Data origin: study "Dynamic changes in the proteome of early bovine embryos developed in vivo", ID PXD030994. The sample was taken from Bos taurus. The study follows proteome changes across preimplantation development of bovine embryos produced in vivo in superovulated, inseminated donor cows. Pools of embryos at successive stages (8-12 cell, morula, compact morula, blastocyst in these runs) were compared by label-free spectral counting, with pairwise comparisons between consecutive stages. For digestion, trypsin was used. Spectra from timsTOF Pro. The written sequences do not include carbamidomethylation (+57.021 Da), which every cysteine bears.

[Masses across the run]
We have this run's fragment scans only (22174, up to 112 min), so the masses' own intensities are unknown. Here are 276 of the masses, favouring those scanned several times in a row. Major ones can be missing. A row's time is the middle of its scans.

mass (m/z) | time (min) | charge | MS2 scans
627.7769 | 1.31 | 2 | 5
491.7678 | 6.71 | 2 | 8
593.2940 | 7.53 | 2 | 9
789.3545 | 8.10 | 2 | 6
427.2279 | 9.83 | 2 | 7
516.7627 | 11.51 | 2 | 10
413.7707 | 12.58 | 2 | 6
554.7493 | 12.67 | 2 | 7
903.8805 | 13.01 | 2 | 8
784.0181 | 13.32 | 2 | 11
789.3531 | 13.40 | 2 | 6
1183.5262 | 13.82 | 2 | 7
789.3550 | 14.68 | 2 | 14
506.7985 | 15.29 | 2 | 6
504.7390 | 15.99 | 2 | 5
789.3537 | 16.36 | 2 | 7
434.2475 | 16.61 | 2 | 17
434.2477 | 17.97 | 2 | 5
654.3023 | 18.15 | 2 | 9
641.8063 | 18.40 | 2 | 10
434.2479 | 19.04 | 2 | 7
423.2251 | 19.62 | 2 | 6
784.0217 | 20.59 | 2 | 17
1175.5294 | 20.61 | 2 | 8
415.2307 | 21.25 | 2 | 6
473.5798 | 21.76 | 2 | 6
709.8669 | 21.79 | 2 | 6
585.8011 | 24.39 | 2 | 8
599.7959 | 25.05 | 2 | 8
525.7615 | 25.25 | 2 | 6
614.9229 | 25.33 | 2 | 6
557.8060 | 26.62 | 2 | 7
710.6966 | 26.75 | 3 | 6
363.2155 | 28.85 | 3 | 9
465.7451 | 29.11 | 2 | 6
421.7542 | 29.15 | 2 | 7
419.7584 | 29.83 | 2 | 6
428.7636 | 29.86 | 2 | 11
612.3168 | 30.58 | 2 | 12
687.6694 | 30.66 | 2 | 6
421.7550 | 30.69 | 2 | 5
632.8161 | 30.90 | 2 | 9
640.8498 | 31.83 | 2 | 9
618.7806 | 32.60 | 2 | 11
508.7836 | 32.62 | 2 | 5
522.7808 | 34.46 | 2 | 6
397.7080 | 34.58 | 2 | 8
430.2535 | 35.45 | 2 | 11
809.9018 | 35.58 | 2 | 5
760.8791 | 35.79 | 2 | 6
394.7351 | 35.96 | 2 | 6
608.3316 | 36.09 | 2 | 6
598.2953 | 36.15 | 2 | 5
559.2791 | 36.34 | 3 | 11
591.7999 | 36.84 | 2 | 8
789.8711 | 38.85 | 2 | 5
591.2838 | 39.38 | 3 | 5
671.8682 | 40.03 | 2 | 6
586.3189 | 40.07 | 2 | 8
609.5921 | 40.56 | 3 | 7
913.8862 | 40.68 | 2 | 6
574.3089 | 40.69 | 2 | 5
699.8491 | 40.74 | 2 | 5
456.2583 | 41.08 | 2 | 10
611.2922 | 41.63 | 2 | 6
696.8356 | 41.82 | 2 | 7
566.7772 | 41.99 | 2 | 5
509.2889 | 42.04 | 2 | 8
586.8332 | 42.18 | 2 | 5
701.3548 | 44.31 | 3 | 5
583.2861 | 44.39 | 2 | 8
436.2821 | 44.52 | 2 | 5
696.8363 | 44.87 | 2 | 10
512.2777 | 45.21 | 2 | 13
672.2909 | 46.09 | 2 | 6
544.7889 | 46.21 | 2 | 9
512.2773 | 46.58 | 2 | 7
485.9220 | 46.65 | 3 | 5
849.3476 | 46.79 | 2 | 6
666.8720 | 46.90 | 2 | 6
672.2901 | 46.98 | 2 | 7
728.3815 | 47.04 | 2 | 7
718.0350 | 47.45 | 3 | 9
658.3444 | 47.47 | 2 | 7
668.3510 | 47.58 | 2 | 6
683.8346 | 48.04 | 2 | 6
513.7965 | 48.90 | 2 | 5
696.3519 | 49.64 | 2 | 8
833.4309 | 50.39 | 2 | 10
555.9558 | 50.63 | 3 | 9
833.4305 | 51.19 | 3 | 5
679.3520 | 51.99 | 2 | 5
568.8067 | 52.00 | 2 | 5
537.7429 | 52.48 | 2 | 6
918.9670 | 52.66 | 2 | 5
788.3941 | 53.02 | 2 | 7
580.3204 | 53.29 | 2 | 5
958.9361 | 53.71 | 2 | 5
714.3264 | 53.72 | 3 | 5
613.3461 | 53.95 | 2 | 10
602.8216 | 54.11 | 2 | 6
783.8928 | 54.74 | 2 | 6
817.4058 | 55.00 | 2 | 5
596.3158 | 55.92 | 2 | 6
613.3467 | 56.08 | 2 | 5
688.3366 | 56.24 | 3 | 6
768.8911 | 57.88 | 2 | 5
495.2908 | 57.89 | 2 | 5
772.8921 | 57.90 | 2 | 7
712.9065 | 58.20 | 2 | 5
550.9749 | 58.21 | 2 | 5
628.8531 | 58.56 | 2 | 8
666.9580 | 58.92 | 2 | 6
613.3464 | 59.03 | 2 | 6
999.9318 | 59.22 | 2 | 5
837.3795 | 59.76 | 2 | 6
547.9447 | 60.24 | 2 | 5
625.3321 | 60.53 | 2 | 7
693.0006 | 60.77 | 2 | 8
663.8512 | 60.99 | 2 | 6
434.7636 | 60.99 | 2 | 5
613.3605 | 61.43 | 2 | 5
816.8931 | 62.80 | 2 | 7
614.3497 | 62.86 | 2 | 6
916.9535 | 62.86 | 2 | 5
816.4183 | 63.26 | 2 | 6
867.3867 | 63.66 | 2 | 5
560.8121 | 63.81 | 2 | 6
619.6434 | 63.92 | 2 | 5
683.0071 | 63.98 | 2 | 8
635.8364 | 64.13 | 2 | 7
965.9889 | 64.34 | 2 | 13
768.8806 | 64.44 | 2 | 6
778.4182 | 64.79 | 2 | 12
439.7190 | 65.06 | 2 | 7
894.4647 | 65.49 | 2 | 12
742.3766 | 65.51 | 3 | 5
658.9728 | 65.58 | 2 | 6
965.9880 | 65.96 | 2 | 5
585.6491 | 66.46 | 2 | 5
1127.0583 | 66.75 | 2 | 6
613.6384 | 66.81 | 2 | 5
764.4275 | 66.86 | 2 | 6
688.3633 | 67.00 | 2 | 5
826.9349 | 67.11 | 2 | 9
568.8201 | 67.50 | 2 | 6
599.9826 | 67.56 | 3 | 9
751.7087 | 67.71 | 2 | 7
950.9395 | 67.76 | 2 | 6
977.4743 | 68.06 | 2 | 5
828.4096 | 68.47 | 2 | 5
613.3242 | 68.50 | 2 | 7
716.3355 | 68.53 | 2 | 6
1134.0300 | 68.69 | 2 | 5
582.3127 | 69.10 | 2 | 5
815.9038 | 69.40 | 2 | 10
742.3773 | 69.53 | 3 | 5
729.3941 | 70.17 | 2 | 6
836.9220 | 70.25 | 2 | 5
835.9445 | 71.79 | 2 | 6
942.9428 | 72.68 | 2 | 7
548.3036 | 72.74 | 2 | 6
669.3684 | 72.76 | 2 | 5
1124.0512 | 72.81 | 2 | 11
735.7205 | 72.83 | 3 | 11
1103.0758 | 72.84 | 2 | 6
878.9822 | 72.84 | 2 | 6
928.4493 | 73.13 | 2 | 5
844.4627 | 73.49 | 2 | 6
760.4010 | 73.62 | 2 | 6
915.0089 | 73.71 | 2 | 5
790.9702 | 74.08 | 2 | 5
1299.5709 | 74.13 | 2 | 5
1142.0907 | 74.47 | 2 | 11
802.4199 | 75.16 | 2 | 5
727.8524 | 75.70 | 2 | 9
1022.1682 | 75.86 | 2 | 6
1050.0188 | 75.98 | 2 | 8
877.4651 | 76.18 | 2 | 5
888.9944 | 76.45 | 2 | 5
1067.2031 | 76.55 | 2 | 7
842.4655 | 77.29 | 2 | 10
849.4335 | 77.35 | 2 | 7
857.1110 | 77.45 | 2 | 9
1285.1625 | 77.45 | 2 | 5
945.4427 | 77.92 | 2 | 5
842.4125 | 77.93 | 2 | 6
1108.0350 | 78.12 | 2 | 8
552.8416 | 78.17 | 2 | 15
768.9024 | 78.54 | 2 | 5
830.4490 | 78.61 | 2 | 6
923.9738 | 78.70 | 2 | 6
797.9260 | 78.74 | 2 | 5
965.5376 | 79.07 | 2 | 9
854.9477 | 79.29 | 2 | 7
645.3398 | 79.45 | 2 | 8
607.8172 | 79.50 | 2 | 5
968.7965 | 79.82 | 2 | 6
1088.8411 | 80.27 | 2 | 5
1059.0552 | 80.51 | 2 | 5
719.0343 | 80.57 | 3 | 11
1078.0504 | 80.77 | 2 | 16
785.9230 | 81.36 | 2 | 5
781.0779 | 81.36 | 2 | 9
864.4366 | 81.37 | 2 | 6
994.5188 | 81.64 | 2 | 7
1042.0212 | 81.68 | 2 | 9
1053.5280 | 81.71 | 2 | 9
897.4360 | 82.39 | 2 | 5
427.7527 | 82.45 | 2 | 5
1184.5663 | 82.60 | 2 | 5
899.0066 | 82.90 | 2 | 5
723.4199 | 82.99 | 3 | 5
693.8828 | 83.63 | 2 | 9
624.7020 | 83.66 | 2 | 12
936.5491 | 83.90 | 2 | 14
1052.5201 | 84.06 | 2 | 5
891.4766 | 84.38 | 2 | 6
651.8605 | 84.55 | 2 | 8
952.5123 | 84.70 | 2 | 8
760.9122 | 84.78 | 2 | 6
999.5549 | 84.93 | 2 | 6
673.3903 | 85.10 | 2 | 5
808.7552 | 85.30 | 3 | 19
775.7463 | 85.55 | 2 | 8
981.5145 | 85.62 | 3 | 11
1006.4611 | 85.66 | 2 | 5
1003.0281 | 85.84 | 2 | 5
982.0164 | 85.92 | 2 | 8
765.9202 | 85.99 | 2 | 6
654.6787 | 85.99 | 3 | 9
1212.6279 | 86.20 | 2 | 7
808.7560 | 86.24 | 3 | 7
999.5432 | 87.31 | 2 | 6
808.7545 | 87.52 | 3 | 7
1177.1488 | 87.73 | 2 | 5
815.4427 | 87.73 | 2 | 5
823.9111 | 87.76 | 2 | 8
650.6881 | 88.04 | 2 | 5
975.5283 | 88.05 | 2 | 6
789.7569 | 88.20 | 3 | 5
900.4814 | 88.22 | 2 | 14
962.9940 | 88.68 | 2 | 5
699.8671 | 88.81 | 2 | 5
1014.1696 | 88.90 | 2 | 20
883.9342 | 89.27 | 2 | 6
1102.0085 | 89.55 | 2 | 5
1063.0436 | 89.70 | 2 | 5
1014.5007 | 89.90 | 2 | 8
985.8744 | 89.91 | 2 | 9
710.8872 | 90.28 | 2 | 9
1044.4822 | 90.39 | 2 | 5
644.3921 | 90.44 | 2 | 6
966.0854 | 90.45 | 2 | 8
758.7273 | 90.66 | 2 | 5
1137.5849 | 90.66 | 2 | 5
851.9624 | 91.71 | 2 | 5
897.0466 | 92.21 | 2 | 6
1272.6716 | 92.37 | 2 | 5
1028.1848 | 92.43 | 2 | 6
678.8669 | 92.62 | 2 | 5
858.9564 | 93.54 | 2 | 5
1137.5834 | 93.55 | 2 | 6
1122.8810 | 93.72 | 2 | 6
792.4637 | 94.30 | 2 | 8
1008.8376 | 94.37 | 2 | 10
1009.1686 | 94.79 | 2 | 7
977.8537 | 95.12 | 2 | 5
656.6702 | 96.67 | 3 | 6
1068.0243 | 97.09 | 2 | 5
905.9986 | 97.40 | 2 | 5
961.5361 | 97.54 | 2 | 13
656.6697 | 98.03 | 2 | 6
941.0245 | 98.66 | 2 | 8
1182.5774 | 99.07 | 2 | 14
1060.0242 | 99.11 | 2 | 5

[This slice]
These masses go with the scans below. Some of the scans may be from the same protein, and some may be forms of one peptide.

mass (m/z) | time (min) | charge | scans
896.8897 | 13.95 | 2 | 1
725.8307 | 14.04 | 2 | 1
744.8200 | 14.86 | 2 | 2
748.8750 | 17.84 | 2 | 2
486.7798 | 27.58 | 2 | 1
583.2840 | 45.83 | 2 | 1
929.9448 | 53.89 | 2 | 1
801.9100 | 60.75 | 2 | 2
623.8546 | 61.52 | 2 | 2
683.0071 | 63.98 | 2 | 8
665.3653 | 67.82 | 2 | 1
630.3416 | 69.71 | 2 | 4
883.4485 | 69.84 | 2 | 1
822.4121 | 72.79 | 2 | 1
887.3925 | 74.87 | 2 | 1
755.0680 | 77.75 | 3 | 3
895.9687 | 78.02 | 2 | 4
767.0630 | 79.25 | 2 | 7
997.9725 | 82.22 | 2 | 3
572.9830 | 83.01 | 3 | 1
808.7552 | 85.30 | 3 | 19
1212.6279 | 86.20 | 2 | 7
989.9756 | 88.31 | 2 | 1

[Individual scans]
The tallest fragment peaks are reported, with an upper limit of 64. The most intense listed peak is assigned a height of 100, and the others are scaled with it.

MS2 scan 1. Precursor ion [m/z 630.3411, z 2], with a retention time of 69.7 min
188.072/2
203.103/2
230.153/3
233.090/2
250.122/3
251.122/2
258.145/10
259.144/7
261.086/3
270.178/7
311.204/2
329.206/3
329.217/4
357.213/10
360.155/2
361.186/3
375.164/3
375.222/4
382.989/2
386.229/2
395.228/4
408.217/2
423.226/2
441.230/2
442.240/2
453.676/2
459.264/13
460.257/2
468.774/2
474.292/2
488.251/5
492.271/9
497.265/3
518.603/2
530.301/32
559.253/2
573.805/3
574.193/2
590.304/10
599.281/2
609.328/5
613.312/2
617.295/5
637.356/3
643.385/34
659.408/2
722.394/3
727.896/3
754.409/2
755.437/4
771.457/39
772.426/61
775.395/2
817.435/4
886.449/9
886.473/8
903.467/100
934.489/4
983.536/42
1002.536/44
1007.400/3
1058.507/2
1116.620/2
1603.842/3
Fragment ions:
  459.264 y4
  530.301 y5 +A
  643.385 y6 +I
  772.426 y7 +E
  903.467 y8 +M
  1002.536 y9 +V
  258.145 b3 +SGI
  357.213 b4 +V
  488.251 b5 +M
  617.295 b6 +E
  442.240 y4-17
  754.409 y7-18
  886.449 y8-17
  599.281 b6-18
  329.217 a4
  460.257 a5
  270.178 int GIV
  360.155 int VME
Proposed peptides:
1. SGIVMEIANGLR (99%)

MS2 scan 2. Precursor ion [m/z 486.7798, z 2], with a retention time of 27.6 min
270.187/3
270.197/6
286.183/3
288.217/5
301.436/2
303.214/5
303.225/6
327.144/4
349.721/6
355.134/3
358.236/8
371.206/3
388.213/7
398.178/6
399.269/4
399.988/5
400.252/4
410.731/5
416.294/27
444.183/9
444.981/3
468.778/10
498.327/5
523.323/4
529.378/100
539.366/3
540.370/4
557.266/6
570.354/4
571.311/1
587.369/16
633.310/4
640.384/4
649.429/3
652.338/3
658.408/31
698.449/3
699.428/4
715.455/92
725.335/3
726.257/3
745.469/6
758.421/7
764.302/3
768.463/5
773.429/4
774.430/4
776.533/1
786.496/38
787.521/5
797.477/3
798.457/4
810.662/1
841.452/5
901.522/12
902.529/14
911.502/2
Fragment ions:
  303.214 y2 +RK
  416.294 y3 +L
  529.378 y4 +L
  715.455 y5 +W
  358.236 y5(2+)
  786.496 y6 +A
  901.522 y7 +D
  444.183 b4
  557.266 b5 +L
  286.183 y2-17
  399.269 y3-17
  349.721 y5-17(2+)
  652.338 b6-18
  371.206 int AWL
  902.529 y7 iso1
Proposed peptides:
1. ADAWLLRK (90%)

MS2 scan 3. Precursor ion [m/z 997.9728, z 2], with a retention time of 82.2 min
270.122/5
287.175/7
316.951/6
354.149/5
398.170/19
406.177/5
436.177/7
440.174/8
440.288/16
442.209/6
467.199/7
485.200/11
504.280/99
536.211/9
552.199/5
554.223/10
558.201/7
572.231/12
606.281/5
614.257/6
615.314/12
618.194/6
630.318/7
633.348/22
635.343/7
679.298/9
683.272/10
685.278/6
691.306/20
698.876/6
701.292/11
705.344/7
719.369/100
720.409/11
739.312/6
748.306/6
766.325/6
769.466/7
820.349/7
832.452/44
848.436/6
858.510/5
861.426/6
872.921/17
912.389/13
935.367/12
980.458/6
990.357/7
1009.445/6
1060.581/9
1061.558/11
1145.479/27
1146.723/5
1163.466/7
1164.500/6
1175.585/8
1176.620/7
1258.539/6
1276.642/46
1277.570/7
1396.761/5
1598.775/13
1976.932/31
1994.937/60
Fragment ions:
  504.280 y4
  719.369 y6 +SQ
  832.452 y7 +I
  1060.581 y9 +DI
  1175.585 y10 +D
  1276.642 y11 +T
  872.921 y15(2+)
  398.170 b3 +SYF
  485.200 b4 +S
  572.231 b5 +S
  820.349 b7 +FT
  935.367 b8 +D
  1163.466 b10 +DI
  615.314 y5-17
  630.318 y11-17(2+)
  467.199 b4-18
  554.223 b5-18
  701.292 b6-18
  1145.479 b10-18
  1258.539 b11-18
  1994.937 parent
Proposed peptides:
1. SYFSSFTDDIISQPM(ox)LK (99%)

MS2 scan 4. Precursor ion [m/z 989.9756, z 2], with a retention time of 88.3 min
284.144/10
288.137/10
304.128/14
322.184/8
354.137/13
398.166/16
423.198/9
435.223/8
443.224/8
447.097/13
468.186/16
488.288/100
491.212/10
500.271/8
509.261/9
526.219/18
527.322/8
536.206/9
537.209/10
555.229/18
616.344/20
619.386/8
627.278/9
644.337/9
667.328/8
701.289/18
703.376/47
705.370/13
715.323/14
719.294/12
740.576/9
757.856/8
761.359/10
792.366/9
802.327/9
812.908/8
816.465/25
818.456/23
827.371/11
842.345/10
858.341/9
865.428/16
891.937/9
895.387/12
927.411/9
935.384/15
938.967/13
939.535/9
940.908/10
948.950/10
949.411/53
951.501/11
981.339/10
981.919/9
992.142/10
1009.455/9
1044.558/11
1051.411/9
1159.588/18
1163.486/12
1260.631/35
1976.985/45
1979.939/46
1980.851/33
Compared with scan 3, the neutral mass is about 15.99 Da lighter. Shared peaks include scan 3's b3, b8 and b10. Moved by the same mass: that scan's y4 to 488.288, y6 to 703.376, y7 to 816.465, y10 to 1159.588, y11 to 1260.631.
Fragment ions:
  488.288 y4
  616.344 y5 +Q
  703.376 y6 +S
  816.465 y7 +I
  1044.558 y9 +DI
  1159.588 y10 +D
  1260.631 y11 +T
  398.166 b3 +SYF
  719.294 b6 +SSF
  935.384 b8 +TD
  1163.486 b10 +DI
  701.289 b6-18
  802.327 b7-18
Proposed peptides:
1. SYFSSFTDDIISQPMLK (99%)

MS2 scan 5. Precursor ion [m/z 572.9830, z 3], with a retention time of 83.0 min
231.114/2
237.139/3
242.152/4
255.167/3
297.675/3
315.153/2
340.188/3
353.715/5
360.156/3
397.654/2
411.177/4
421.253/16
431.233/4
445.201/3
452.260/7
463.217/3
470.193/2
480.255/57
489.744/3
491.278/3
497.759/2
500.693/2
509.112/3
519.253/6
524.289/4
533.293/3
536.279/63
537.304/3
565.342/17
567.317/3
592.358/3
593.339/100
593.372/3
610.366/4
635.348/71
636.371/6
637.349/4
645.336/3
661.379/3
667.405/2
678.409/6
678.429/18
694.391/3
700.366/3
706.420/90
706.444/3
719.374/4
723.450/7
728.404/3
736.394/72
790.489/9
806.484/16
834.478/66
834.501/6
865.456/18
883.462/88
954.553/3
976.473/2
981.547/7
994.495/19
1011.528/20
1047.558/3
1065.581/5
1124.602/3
Fragment ions:
  421.253 y3 +VFR
  536.279 y4 +D
  635.348 y5 +V
  736.394 y6 +T
  883.462 y7 +F
  1011.528 y8 +Q
  1124.602 y9 +L
  480.255 b4
  593.339 b5 +I
  706.420 b6 +L
  353.715 b6(2+)
  834.478 b7 +Q
  981.547 b8 +F
  491.278 b8(2+)
  519.253 y4-17
  719.374 y6-17
  865.456 y7-18
  994.495 y8-17
  452.260 a4
  565.342 a5
  678.429 a6
  806.484 a7
  340.188 int PEI
  463.217 int FTVD
Proposed peptides:
1. PRPEILQFTVDVFR (99%)

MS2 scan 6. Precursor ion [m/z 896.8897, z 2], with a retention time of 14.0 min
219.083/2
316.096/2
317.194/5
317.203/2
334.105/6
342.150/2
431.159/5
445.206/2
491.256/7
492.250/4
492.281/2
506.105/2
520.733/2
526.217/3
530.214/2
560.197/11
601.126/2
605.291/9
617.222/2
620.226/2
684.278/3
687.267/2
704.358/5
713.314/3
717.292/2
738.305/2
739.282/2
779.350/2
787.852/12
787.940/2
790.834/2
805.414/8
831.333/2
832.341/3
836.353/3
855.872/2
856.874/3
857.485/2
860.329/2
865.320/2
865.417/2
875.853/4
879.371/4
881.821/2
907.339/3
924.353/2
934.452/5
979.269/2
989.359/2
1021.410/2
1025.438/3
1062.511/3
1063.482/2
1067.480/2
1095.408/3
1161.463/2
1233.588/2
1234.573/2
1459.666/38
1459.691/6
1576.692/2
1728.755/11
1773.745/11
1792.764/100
Fragment ions:
  317.194 y3 +AAR
  491.256 y5 +SS
  605.291 y6 +N
  704.358 y7 +V
  805.414 y8 +T
  934.452 y9 +E
  1062.511 y10 +Q
  1233.588 y12 +GN
  1459.666 y14 +PE
  787.852 y15(2+) +D
  219.083 b2 +M(ox)A
  334.105 b3 +D
  431.159 b4 +P
  560.197 b5 +E
  617.222 b6 +G
  779.350 y15-17(2+)
  316.096 b3-18
  1792.764 parent
Proposed peptides:
1. M(ox)ADPEGNQETVNSSAAR (99%)

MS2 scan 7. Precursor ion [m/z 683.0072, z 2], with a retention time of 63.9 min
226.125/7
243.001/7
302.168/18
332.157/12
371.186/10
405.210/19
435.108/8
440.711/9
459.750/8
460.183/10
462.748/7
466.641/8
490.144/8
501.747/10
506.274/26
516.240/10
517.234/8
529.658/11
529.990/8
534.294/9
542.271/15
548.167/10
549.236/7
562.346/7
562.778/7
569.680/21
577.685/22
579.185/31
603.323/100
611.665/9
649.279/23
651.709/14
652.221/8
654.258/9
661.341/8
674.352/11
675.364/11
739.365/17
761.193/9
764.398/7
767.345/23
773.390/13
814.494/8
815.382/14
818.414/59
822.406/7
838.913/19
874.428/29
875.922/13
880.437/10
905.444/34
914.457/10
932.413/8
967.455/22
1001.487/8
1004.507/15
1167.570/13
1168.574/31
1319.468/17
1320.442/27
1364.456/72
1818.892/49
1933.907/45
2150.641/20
Fragment ions: no assignments
Proposed peptides: no peptide assigned

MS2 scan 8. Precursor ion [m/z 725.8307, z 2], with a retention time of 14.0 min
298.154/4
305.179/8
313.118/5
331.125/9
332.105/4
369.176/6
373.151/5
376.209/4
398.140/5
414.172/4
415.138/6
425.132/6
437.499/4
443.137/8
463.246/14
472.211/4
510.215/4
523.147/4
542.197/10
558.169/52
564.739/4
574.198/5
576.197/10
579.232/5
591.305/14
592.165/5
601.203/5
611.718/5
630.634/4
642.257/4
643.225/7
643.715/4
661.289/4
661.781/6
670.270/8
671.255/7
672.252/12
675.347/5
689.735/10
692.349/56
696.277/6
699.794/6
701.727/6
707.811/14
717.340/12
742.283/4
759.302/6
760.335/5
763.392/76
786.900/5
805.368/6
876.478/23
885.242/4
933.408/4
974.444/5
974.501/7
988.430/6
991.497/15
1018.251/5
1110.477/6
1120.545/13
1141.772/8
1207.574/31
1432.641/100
Fragment ions:
  305.179 y3 +ASK
  376.209 y4 +A
  463.246 y5 +S
  591.305 y6 +Q
  692.349 y7 +T
  763.392 y8 +A
  876.478 y9 +L
  991.497 y10 +D
  1120.545 y11 +E
  1207.574 y12 +S
  331.125 b3 +QDS
  759.302 b7
  988.430 b9 +TQ
  313.118 b3-18
  443.137 b4-17
  558.169 b5-17
  670.270 b6-18
  671.255 b6-17
  742.283 b7-17
  332.105 int DSE
Proposed peptides:
1. QDSEDLATQSAASK (99%)

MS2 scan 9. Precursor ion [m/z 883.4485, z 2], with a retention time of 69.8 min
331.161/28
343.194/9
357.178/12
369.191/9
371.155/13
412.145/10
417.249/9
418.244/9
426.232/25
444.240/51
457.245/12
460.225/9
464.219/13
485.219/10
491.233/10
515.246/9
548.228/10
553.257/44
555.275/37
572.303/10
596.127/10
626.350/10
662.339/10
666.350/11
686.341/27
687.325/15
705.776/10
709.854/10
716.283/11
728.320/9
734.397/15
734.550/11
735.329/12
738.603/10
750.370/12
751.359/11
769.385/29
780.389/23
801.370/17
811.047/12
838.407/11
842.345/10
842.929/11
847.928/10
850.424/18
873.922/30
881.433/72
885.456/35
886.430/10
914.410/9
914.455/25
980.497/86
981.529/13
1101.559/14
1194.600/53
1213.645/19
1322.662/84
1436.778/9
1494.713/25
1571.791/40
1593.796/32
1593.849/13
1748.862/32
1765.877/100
Fragment ions:
  553.257 y4
  666.350 y5 +I
  780.389 y6 +N
  881.433 y7 +T
  980.497 y8 +V
  1194.600 y10 +DV
  1322.662 y11 +Q
  1593.796 y14 +SAL
  847.928 y15(2+) +T
  331.161 b4
  444.240 b5 +L
  572.303 b6 +Q
  687.325 b7 +D
  885.456 b9 +VV
  1213.645 b12 +TNI
  709.854 y12-17(2+)
  426.232 b5-18
  555.275 b6-17
  769.385 b8-17
  357.178 int LQD
Proposed peptides:
1. ATSALQDVVTNINEYK (99%)

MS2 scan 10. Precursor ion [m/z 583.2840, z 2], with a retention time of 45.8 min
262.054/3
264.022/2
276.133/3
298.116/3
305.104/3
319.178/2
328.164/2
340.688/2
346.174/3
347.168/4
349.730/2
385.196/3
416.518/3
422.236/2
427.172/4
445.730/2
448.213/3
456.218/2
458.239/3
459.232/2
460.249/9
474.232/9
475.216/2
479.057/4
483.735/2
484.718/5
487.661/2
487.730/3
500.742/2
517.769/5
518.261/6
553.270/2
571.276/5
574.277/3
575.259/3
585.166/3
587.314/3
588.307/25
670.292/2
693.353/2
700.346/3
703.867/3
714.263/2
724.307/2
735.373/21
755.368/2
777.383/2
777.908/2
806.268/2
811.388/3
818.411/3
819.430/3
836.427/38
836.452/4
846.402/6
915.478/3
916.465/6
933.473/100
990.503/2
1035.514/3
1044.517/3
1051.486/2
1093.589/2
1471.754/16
Fragment ions:
  347.168 y3 +GDR
  460.249 y4 +L
  588.307 y5 +Q
  735.373 y6 +F
  836.427 y7 +T
  933.473 y8 +P
  517.769 y9(2+) +T
  571.276 y5-17
  818.411 y7-18
  458.239 y8-18(2+)
  574.277 parent-18(2+)
  276.133 int FQ
  328.164 int PTF-18
  346.174 int PTF
  474.232 int PTFQ
  587.314 int PTFQL
Proposed peptides:
1. MTPTFQLGDR (99%)

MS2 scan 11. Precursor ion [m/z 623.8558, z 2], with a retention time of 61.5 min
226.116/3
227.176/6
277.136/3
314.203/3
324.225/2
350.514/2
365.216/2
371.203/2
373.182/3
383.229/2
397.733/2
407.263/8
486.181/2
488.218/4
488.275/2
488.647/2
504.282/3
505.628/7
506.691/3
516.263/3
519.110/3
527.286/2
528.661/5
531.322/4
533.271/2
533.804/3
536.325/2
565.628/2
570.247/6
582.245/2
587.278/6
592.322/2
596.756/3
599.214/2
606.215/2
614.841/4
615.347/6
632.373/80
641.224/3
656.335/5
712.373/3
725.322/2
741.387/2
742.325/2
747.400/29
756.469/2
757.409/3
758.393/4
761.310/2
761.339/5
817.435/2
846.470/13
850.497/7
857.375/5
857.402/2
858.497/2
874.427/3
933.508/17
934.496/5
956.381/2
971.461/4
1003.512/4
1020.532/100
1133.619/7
Fragment ions:
  407.263 y3 +FLK
  632.373 y5 +PQ
  747.400 y6 +D
  846.470 y7 +V
  933.508 y8 +S
  1020.532 y9 +S
  1133.619 y10 +I
  227.176 b2 +LI
  314.203 b3 +S
  1003.512 y9-17
  383.229 b4-18
  614.841 parent-18(2+)
  226.116 int PQ
  615.347 parent-18(2+) iso1
Proposed peptides:
1. LISSVDPQFLK (99%)

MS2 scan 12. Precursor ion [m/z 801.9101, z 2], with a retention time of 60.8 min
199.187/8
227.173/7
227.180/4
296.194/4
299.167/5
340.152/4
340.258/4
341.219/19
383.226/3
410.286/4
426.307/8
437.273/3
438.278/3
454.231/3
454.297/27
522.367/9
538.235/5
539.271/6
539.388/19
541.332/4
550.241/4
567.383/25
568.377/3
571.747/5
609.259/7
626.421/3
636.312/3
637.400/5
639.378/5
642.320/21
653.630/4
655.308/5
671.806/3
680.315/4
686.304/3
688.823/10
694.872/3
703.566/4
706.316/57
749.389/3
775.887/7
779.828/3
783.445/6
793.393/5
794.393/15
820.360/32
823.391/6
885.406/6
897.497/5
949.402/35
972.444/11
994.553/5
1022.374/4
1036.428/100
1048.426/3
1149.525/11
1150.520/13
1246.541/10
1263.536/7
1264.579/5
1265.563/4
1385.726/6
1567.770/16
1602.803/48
Fragment ions:
  538.235 y4
  609.259 y5 +A
  706.316 y6 +P
  820.360 y7 +N
  949.402 y8 +E
  1036.428 y9 +S
  1149.525 y10 +L
  1263.536 y11 +N
  688.823 y12(2+) +L
  227.173 b2 +LL
  340.258 b3 +L
  454.297 b4 +N
  567.383 b5 +L
  783.445 b7 +SE
  897.497 b8 +N
  994.553 b9 +P
  642.320 y6-64
  885.406 y8-64
  1246.541 y11-17
  680.315 y12-17(2+)
  437.273 b4-17
  637.400 b6-17
  426.307 a4
  539.388 a5
  793.393 parent-17(2+)
  1602.803 parent
  341.219 int LLN
  1150.520 y10 iso1
Proposed peptides:
1. LLLNLSENPAM(ox)TDR (99%)

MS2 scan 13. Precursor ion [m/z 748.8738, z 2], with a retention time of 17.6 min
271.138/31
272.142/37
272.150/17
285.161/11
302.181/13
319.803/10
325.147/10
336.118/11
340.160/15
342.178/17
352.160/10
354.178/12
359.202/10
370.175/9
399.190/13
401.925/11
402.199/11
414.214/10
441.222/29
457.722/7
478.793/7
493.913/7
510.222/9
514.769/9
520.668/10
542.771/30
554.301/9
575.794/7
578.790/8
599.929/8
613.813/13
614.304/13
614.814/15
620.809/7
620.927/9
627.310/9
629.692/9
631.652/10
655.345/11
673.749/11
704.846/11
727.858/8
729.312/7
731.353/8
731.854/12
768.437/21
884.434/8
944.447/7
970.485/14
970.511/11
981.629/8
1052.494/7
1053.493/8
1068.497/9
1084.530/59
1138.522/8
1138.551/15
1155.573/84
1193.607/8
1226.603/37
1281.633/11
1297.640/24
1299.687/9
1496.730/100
Fragment ions:
  441.222 y3 +HER
  554.301 y4 +L
  655.345 y5 +T
  768.437 y6 +L
  970.485 y8 +SD
  1084.530 y10 +GG
  542.771 y10(2+)
  1155.573 y11 +A
  1226.603 y12 +A
  613.813 y12(2+)
  1297.640 y13 +A
  271.138 b3 +AQA
  342.178 b4 +A
  729.312 b9
  1193.607 b13
  1138.551 y11-17
  704.846 y14-17(2+)
  325.147 b4-17
  510.222 b7-17
  1496.730 parent
Proposed peptides:
1. AQAAAGGSDLTLHER (99%)

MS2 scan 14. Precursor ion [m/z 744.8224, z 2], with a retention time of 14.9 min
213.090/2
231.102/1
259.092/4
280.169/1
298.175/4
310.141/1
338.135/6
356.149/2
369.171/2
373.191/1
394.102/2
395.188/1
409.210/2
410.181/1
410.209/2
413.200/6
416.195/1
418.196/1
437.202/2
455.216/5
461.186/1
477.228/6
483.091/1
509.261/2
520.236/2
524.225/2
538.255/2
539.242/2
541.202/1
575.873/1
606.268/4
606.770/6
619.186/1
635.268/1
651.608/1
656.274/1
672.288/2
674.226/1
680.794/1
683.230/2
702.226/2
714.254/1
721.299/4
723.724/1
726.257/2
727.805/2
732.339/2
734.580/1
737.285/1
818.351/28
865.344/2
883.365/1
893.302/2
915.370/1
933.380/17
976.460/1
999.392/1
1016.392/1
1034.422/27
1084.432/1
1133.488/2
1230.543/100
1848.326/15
Fragment ions:
  477.228 y4
  606.268 y5 +E
  721.299 y6 +D
  818.351 y7 +P
  933.380 y8 +D
  1034.422 y9 +T
  1133.488 y10 +V
  1230.543 y11 +P
  259.092 b2 +EE
  356.149 b3 +P
  455.216 b4 +V
  883.365 b8
  915.370 y8-18
  606.770 y11-18(2+)
  338.135 b3-18
  437.202 b4-18
  538.255 b5-18
  865.344 b8-18
  298.175 int PVT
  413.200 int PVTD
Proposed peptides:
1. EEPVTDPDESENK (99%)

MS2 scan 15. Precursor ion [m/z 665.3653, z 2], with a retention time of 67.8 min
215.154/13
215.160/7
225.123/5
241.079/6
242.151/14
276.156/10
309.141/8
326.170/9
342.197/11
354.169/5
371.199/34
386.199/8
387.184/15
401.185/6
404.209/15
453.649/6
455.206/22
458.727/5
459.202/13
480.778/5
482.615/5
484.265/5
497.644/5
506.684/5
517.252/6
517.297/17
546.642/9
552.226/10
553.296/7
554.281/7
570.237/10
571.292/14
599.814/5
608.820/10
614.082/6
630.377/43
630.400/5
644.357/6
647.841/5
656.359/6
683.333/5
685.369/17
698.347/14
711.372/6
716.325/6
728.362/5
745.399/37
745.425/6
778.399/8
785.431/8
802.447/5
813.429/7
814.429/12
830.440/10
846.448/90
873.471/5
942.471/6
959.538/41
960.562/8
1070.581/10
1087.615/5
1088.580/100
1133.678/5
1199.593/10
Fragment ions:
  276.156 y2 +EK
  404.209 y3 +Q
  517.297 y4 +L
  630.377 y5 +L
  745.399 y6 +D
  846.448 y7 +T
  959.538 y8 +L
  1088.580 y9 +E
  608.820 y10(2+) +Q
  242.151 b2 +LQ
  371.199 b3 +E
  484.265 b4 +L
  813.429 b7 +TDL
  386.199 y3-18
  387.184 y3-17
  1070.581 y9-18
  1199.593 y10-17
  599.814 y10-18(2+)
  225.123 b2-17
  354.169 b3-17
  683.333 b6-17
  785.431 a7
  656.359 parent-18(2+)
  459.202 int ELTD
Proposed peptides:
1. LQELTDLLQEK (99%)

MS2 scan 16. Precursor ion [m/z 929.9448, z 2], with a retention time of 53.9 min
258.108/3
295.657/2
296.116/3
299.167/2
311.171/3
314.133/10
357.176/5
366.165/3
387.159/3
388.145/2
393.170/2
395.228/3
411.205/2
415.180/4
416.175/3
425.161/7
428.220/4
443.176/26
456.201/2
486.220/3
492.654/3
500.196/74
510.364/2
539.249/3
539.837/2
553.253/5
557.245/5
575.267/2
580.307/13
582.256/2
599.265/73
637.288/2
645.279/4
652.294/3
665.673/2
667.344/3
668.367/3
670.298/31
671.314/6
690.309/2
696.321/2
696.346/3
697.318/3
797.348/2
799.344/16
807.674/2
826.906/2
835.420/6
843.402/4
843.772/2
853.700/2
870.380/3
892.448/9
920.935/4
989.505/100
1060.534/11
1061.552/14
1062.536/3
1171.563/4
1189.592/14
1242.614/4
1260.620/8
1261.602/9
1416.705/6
Fragment ions:
  395.228 y3 +TFK
  580.307 y5 +GQ
  667.344 y6 +S
  835.420 y8 +PA
  892.448 y9 +G
  989.505 y10 +P
  1060.534 y11 +A
  1189.592 y12 +E
  1260.620 y13 +A
  1416.705 y15 +GV
  314.133 b3 +(ac)-AEA
  443.176 b4 +E
  500.196 b5 +G
  599.265 b6 +V
  670.298 b7 +A
  799.344 b8 +E
  870.380 b9 +A
  1171.563 y12-18
  1242.614 y13-18
  425.161 b4-18
  652.294 b7-18
  415.180 a4
  920.935 parent-18(2+)
  258.108 int AEG
  357.176 int AEGV
Proposed peptides:
1. (ac)-AEAEGVAEAPGPASGQTFK (99%)

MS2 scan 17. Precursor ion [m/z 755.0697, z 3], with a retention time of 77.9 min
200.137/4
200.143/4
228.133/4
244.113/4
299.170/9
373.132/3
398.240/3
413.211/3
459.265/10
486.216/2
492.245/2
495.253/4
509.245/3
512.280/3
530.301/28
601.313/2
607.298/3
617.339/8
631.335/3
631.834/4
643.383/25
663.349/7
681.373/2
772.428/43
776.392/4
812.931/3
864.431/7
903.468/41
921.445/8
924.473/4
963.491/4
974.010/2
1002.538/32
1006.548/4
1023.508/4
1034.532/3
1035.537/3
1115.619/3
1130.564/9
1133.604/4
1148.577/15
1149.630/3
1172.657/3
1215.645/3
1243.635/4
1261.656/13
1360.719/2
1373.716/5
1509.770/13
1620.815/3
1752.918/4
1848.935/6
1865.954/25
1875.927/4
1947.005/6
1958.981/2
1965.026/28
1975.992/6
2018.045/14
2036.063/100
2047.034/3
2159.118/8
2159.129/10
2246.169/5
Against scan 1, the neutral mass is about 1003.52 Da heavier. Recurring here: that scan's y4, y5, y6, y7, y8 and y9. Shifted by that mass: that scan's b3 to 1261.656 (b12 here), b4 to 1360.719 (b13 here), b6 to 1620.815 (b15 here).
Fragment ions:
  459.265 y4
  530.301 y5 +A
  643.383 y6 +I
  772.428 y7 +E
  903.468 y8 +M
  1002.538 y9 +V
  1115.619 y10 +I
  1373.716 y13 +NSG
  1865.954 y17
  1965.026 y18 +V
  2036.063 y19 +A
  228.133 b2 +NI
  299.170 b3 +A
  398.240 b4 +V
  512.280 b5 +N
  1148.577 b11
  1261.656 b12 +I
  631.335 b12(2+)
  1360.719 b13 +V
  1620.815 b15 +ME
  1975.992 b19
  1848.935 y17-17
  924.473 y17-18(2+)
  1947.005 y18-18
  974.010 y18-18(2+)
  2018.045 y19-18
  495.253 b5-17
  1130.564 b11-18
  1958.981 b19-17
  200.137 a2
  413.211 int AVNQ
  631.834 b12(2+) iso1
Proposed peptides:
1. NIAVNQLHNSGIVMEIANGLR (99%)

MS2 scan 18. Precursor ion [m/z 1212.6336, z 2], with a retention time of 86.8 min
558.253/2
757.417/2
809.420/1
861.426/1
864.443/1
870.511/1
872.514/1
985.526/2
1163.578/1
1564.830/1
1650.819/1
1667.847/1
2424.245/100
Fragment ions:
  757.417 y7
  870.511 y8 +L
  985.526 y9 +D
  861.426 b7
  1667.847 b14
  1650.819 b14-17
  2424.245 parent
Proposed peptides:
1. VIYENEIHALWADLPPSTISR (60%)

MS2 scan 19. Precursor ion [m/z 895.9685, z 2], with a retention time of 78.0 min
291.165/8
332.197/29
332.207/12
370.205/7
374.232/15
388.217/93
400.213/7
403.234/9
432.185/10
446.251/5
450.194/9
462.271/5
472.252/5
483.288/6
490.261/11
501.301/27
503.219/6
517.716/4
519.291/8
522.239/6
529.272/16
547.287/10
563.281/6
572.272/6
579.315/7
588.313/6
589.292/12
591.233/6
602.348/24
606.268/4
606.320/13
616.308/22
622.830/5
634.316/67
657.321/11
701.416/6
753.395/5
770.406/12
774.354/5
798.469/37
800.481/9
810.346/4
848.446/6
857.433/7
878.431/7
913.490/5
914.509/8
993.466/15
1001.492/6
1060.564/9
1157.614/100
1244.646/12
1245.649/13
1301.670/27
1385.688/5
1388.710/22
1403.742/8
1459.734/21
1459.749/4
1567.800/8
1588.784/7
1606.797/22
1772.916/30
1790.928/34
Fragment ions:
  291.165 y3 +SGK
  388.217 y4 +P
  501.301 y5 +L
  602.348 y6 +T
  701.416 y7 +V
  798.469 y8 +P
  913.490 y9 +D
  1060.564 y10 +F
  1157.614 y11 +P
  579.315 y11(2+)
  1244.646 y12 +S
  622.830 y12(2+)
  1301.670 y13 +G
  1388.710 y14 +S
  1459.749 y15 +A
  1606.797 y16 +F
  332.197 b3 +AIF
  403.234 b4 +A
  490.261 b5 +S
  547.287 b6 +G
  634.316 b7 +S
  878.431 b9 +PF
  993.466 b10 +D
  370.205 y4-18
  483.288 y5-18
  1588.784 y16-18
  472.252 b5-18
  529.272 b6-18
  616.308 b7-18
  1385.688 b14-18
  462.271 a5
  519.291 a6
  606.320 a7
  1790.928 parent
  657.321 int PFDPVT
  1245.649 y12 iso1
Proposed peptides:
1. AIFASGSPFDPVTLPSGK (99%)

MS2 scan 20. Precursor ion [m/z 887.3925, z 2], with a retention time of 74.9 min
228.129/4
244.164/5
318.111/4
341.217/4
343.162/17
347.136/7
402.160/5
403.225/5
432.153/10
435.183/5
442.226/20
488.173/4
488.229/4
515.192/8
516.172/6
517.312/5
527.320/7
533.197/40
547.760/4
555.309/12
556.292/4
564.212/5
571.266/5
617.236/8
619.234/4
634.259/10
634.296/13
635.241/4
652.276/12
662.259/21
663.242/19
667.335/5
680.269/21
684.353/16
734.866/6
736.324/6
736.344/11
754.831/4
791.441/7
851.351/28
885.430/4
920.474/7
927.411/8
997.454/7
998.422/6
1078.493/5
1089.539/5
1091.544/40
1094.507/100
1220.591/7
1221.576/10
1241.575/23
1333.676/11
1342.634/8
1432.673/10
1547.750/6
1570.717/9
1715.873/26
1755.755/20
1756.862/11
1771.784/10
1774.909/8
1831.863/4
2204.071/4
Fragment ions:
  244.164 y2 +PK
  488.229 y4 +ED
  736.344 y6 +TF
  997.454 y8 +NF
  1094.507 y9 +P
  547.760 y9(2+)
  1241.575 y10 +F
  1342.634 y11 +T
  318.111 b3 +ADM
  432.153 b4 +N
  533.197 b5 +T
  680.269 b6 +F
  515.192 b5-18
  516.172 b5-17
  662.259 b6-18
  663.242 b6-17
  652.276 a6
  347.136 int MNT
  736.324 int PNFTFE
Proposed peptides:
1. ADMNTFPNFTFEDPK (99%)

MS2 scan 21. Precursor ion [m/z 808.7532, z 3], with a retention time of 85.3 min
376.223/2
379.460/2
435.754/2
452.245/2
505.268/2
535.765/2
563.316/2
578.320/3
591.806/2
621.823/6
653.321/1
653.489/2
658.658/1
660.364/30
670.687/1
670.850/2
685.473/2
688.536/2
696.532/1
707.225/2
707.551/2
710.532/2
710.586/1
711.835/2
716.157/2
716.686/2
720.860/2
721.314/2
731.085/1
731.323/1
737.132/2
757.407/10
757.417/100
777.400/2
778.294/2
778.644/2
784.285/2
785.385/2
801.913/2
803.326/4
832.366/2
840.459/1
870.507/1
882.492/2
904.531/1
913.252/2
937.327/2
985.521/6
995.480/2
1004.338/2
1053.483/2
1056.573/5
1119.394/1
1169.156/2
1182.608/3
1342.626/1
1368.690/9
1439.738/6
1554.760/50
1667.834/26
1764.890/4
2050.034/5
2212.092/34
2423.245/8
Fragment ions:
  563.316 y5
  660.364 y6 +P
  757.417 y7 +P
  870.507 y8 +L
  435.754 y8(2+)
  985.521 y9 +D
  1056.573 y10 +A
  621.823 y11(2+) +W
  2212.092 y19
  376.223 b3 +VIY
  505.268 b4 +E
  1182.608 b10
  591.806 b10(2+)
  1368.690 b11 +W
  1439.738 b12 +A
  1554.760 b13 +D
  1667.834 b14 +L
  1764.890 b15 +P
  2050.034 b18 +PST
  731.323 b6-17
Proposed peptides:
1. VIYENEIHALWADLPPSTISR (99%)

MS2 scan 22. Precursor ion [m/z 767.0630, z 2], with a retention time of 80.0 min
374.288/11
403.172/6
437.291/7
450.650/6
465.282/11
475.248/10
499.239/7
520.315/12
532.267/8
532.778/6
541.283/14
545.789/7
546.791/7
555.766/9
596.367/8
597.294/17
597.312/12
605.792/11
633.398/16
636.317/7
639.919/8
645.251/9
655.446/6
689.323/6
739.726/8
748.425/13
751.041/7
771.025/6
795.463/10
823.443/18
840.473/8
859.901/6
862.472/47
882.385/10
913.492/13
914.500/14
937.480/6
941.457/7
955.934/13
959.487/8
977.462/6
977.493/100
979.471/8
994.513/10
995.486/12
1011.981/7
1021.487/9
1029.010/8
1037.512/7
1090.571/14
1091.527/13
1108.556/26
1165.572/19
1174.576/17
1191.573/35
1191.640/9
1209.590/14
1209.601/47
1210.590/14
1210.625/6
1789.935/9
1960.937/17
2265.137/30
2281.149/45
Fragment ions: no assignments
Proposed peptides: no peptide assigned
A peptide near this m/z would explain some peaks: IITHPNFNGNTLDNDIM(ox)LIK (3+, m/z 767.07): b4 465.282, y4 520.315, y5 633.398, y6 748.425, b7 823.443, y7 862.472, y8 977.493, b9 994.513, b10 1108.556, b11 1209.601

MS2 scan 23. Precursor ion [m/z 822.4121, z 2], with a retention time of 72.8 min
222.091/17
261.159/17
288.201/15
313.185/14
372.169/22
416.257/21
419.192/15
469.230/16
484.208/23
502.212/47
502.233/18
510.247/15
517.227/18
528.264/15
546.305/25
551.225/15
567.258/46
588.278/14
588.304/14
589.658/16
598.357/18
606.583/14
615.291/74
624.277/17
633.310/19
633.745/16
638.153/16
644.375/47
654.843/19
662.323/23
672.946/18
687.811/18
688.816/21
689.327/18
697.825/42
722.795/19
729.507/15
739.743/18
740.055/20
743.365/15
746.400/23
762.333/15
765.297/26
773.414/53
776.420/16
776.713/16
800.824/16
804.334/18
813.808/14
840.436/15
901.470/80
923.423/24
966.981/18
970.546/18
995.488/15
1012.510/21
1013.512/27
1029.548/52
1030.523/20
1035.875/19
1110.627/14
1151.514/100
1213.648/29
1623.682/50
Fragment ions:
  416.257 y4
  644.375 y6 +VE
  773.414 y7 +E
  901.470 y8 +Q
  1029.548 y9 +Q
  1213.648 y11 +AL
  502.212 b5
  615.291 b6 +L
  743.365 b7 +Q
  1012.510 y9-17
  484.208 b5-18
  313.185 int ALQ
Proposed peptides:
1. SDVEALQQEVEAAVR (99%)

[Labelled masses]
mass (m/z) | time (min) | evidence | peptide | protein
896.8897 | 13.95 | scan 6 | M(ox)ADPEGNQETVNSSAAR | TRIP12
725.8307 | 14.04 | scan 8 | QDSEDLATQSAASK | RNF20
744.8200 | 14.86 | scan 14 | EEPVTDPDESENK | NOP56
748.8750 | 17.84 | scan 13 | AQAAAGGSDLTLHER | GOLGA3
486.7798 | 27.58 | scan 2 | ADAWLLRK | TMEM160
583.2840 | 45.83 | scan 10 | MTPTFQLGDR | ZP3
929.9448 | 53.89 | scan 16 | (ac)-AEAEGVAEAPGPASGQTFK | RETREG3
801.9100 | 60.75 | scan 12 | LLLNLSENPAM(ox)TDR | ARMC10
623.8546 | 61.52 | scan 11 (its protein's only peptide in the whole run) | LISSVDPQFLK | PBDC1 (rests on one peptide)
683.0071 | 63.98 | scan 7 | unassigned | -
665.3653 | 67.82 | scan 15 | LQELTDLLQEK | RNF20
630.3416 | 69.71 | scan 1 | SGIVMEIANGLR | ZP2
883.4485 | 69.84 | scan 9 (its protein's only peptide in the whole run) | ATSALQDVVTNINEYK | ARHGEF37 (rests on one peptide)
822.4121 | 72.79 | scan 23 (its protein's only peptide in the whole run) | SDVEALQQEVEAAVR | POLM (rests on one peptide)
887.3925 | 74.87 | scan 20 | ADMNTFPNFTFEDPK | ATP5PF
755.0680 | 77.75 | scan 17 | NIAVNQLHNSGIVMEIANGLR | ZP2
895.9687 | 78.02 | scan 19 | AIFASGSPFDPVTLPSGK | ME1
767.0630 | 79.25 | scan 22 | unassigned | -
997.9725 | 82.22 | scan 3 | SYFSSFTDDIISQPM(ox)LK | TOMM70
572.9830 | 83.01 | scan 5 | PRPEILQFTVDVFR | ZP3
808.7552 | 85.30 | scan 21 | VIYENEIHALWADLPPSTISR | ZP2
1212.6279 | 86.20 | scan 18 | VIYENEIHALWADLPPSTISR (uncertain) | ZP2, if the peptide is right
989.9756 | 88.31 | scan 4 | SYFSSFTDDIISQPMLK | TOMM70

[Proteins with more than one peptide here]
- Scans 1, 17 and 21: 3 peptides of Zona pellucida sperm-binding protein 2 (ZP2, Q9BH10). These scans cover residues 288-308 and 430-450 of its 713 residues. Scan 18 may belong here too.
- Scans 5 and 10: 2 peptides of Zona pellucida sperm-binding protein 3 (ZP3, P48830). These scans cover residues 185-194 and 255-268 of its 421 residues.
- Scans 8 and 15: 2 peptides of E3 ubiquitin-protein ligase BRE1A (RNF20, A2VDP1). These scans cover residues 232-242 and 538-551 of its 975 residues.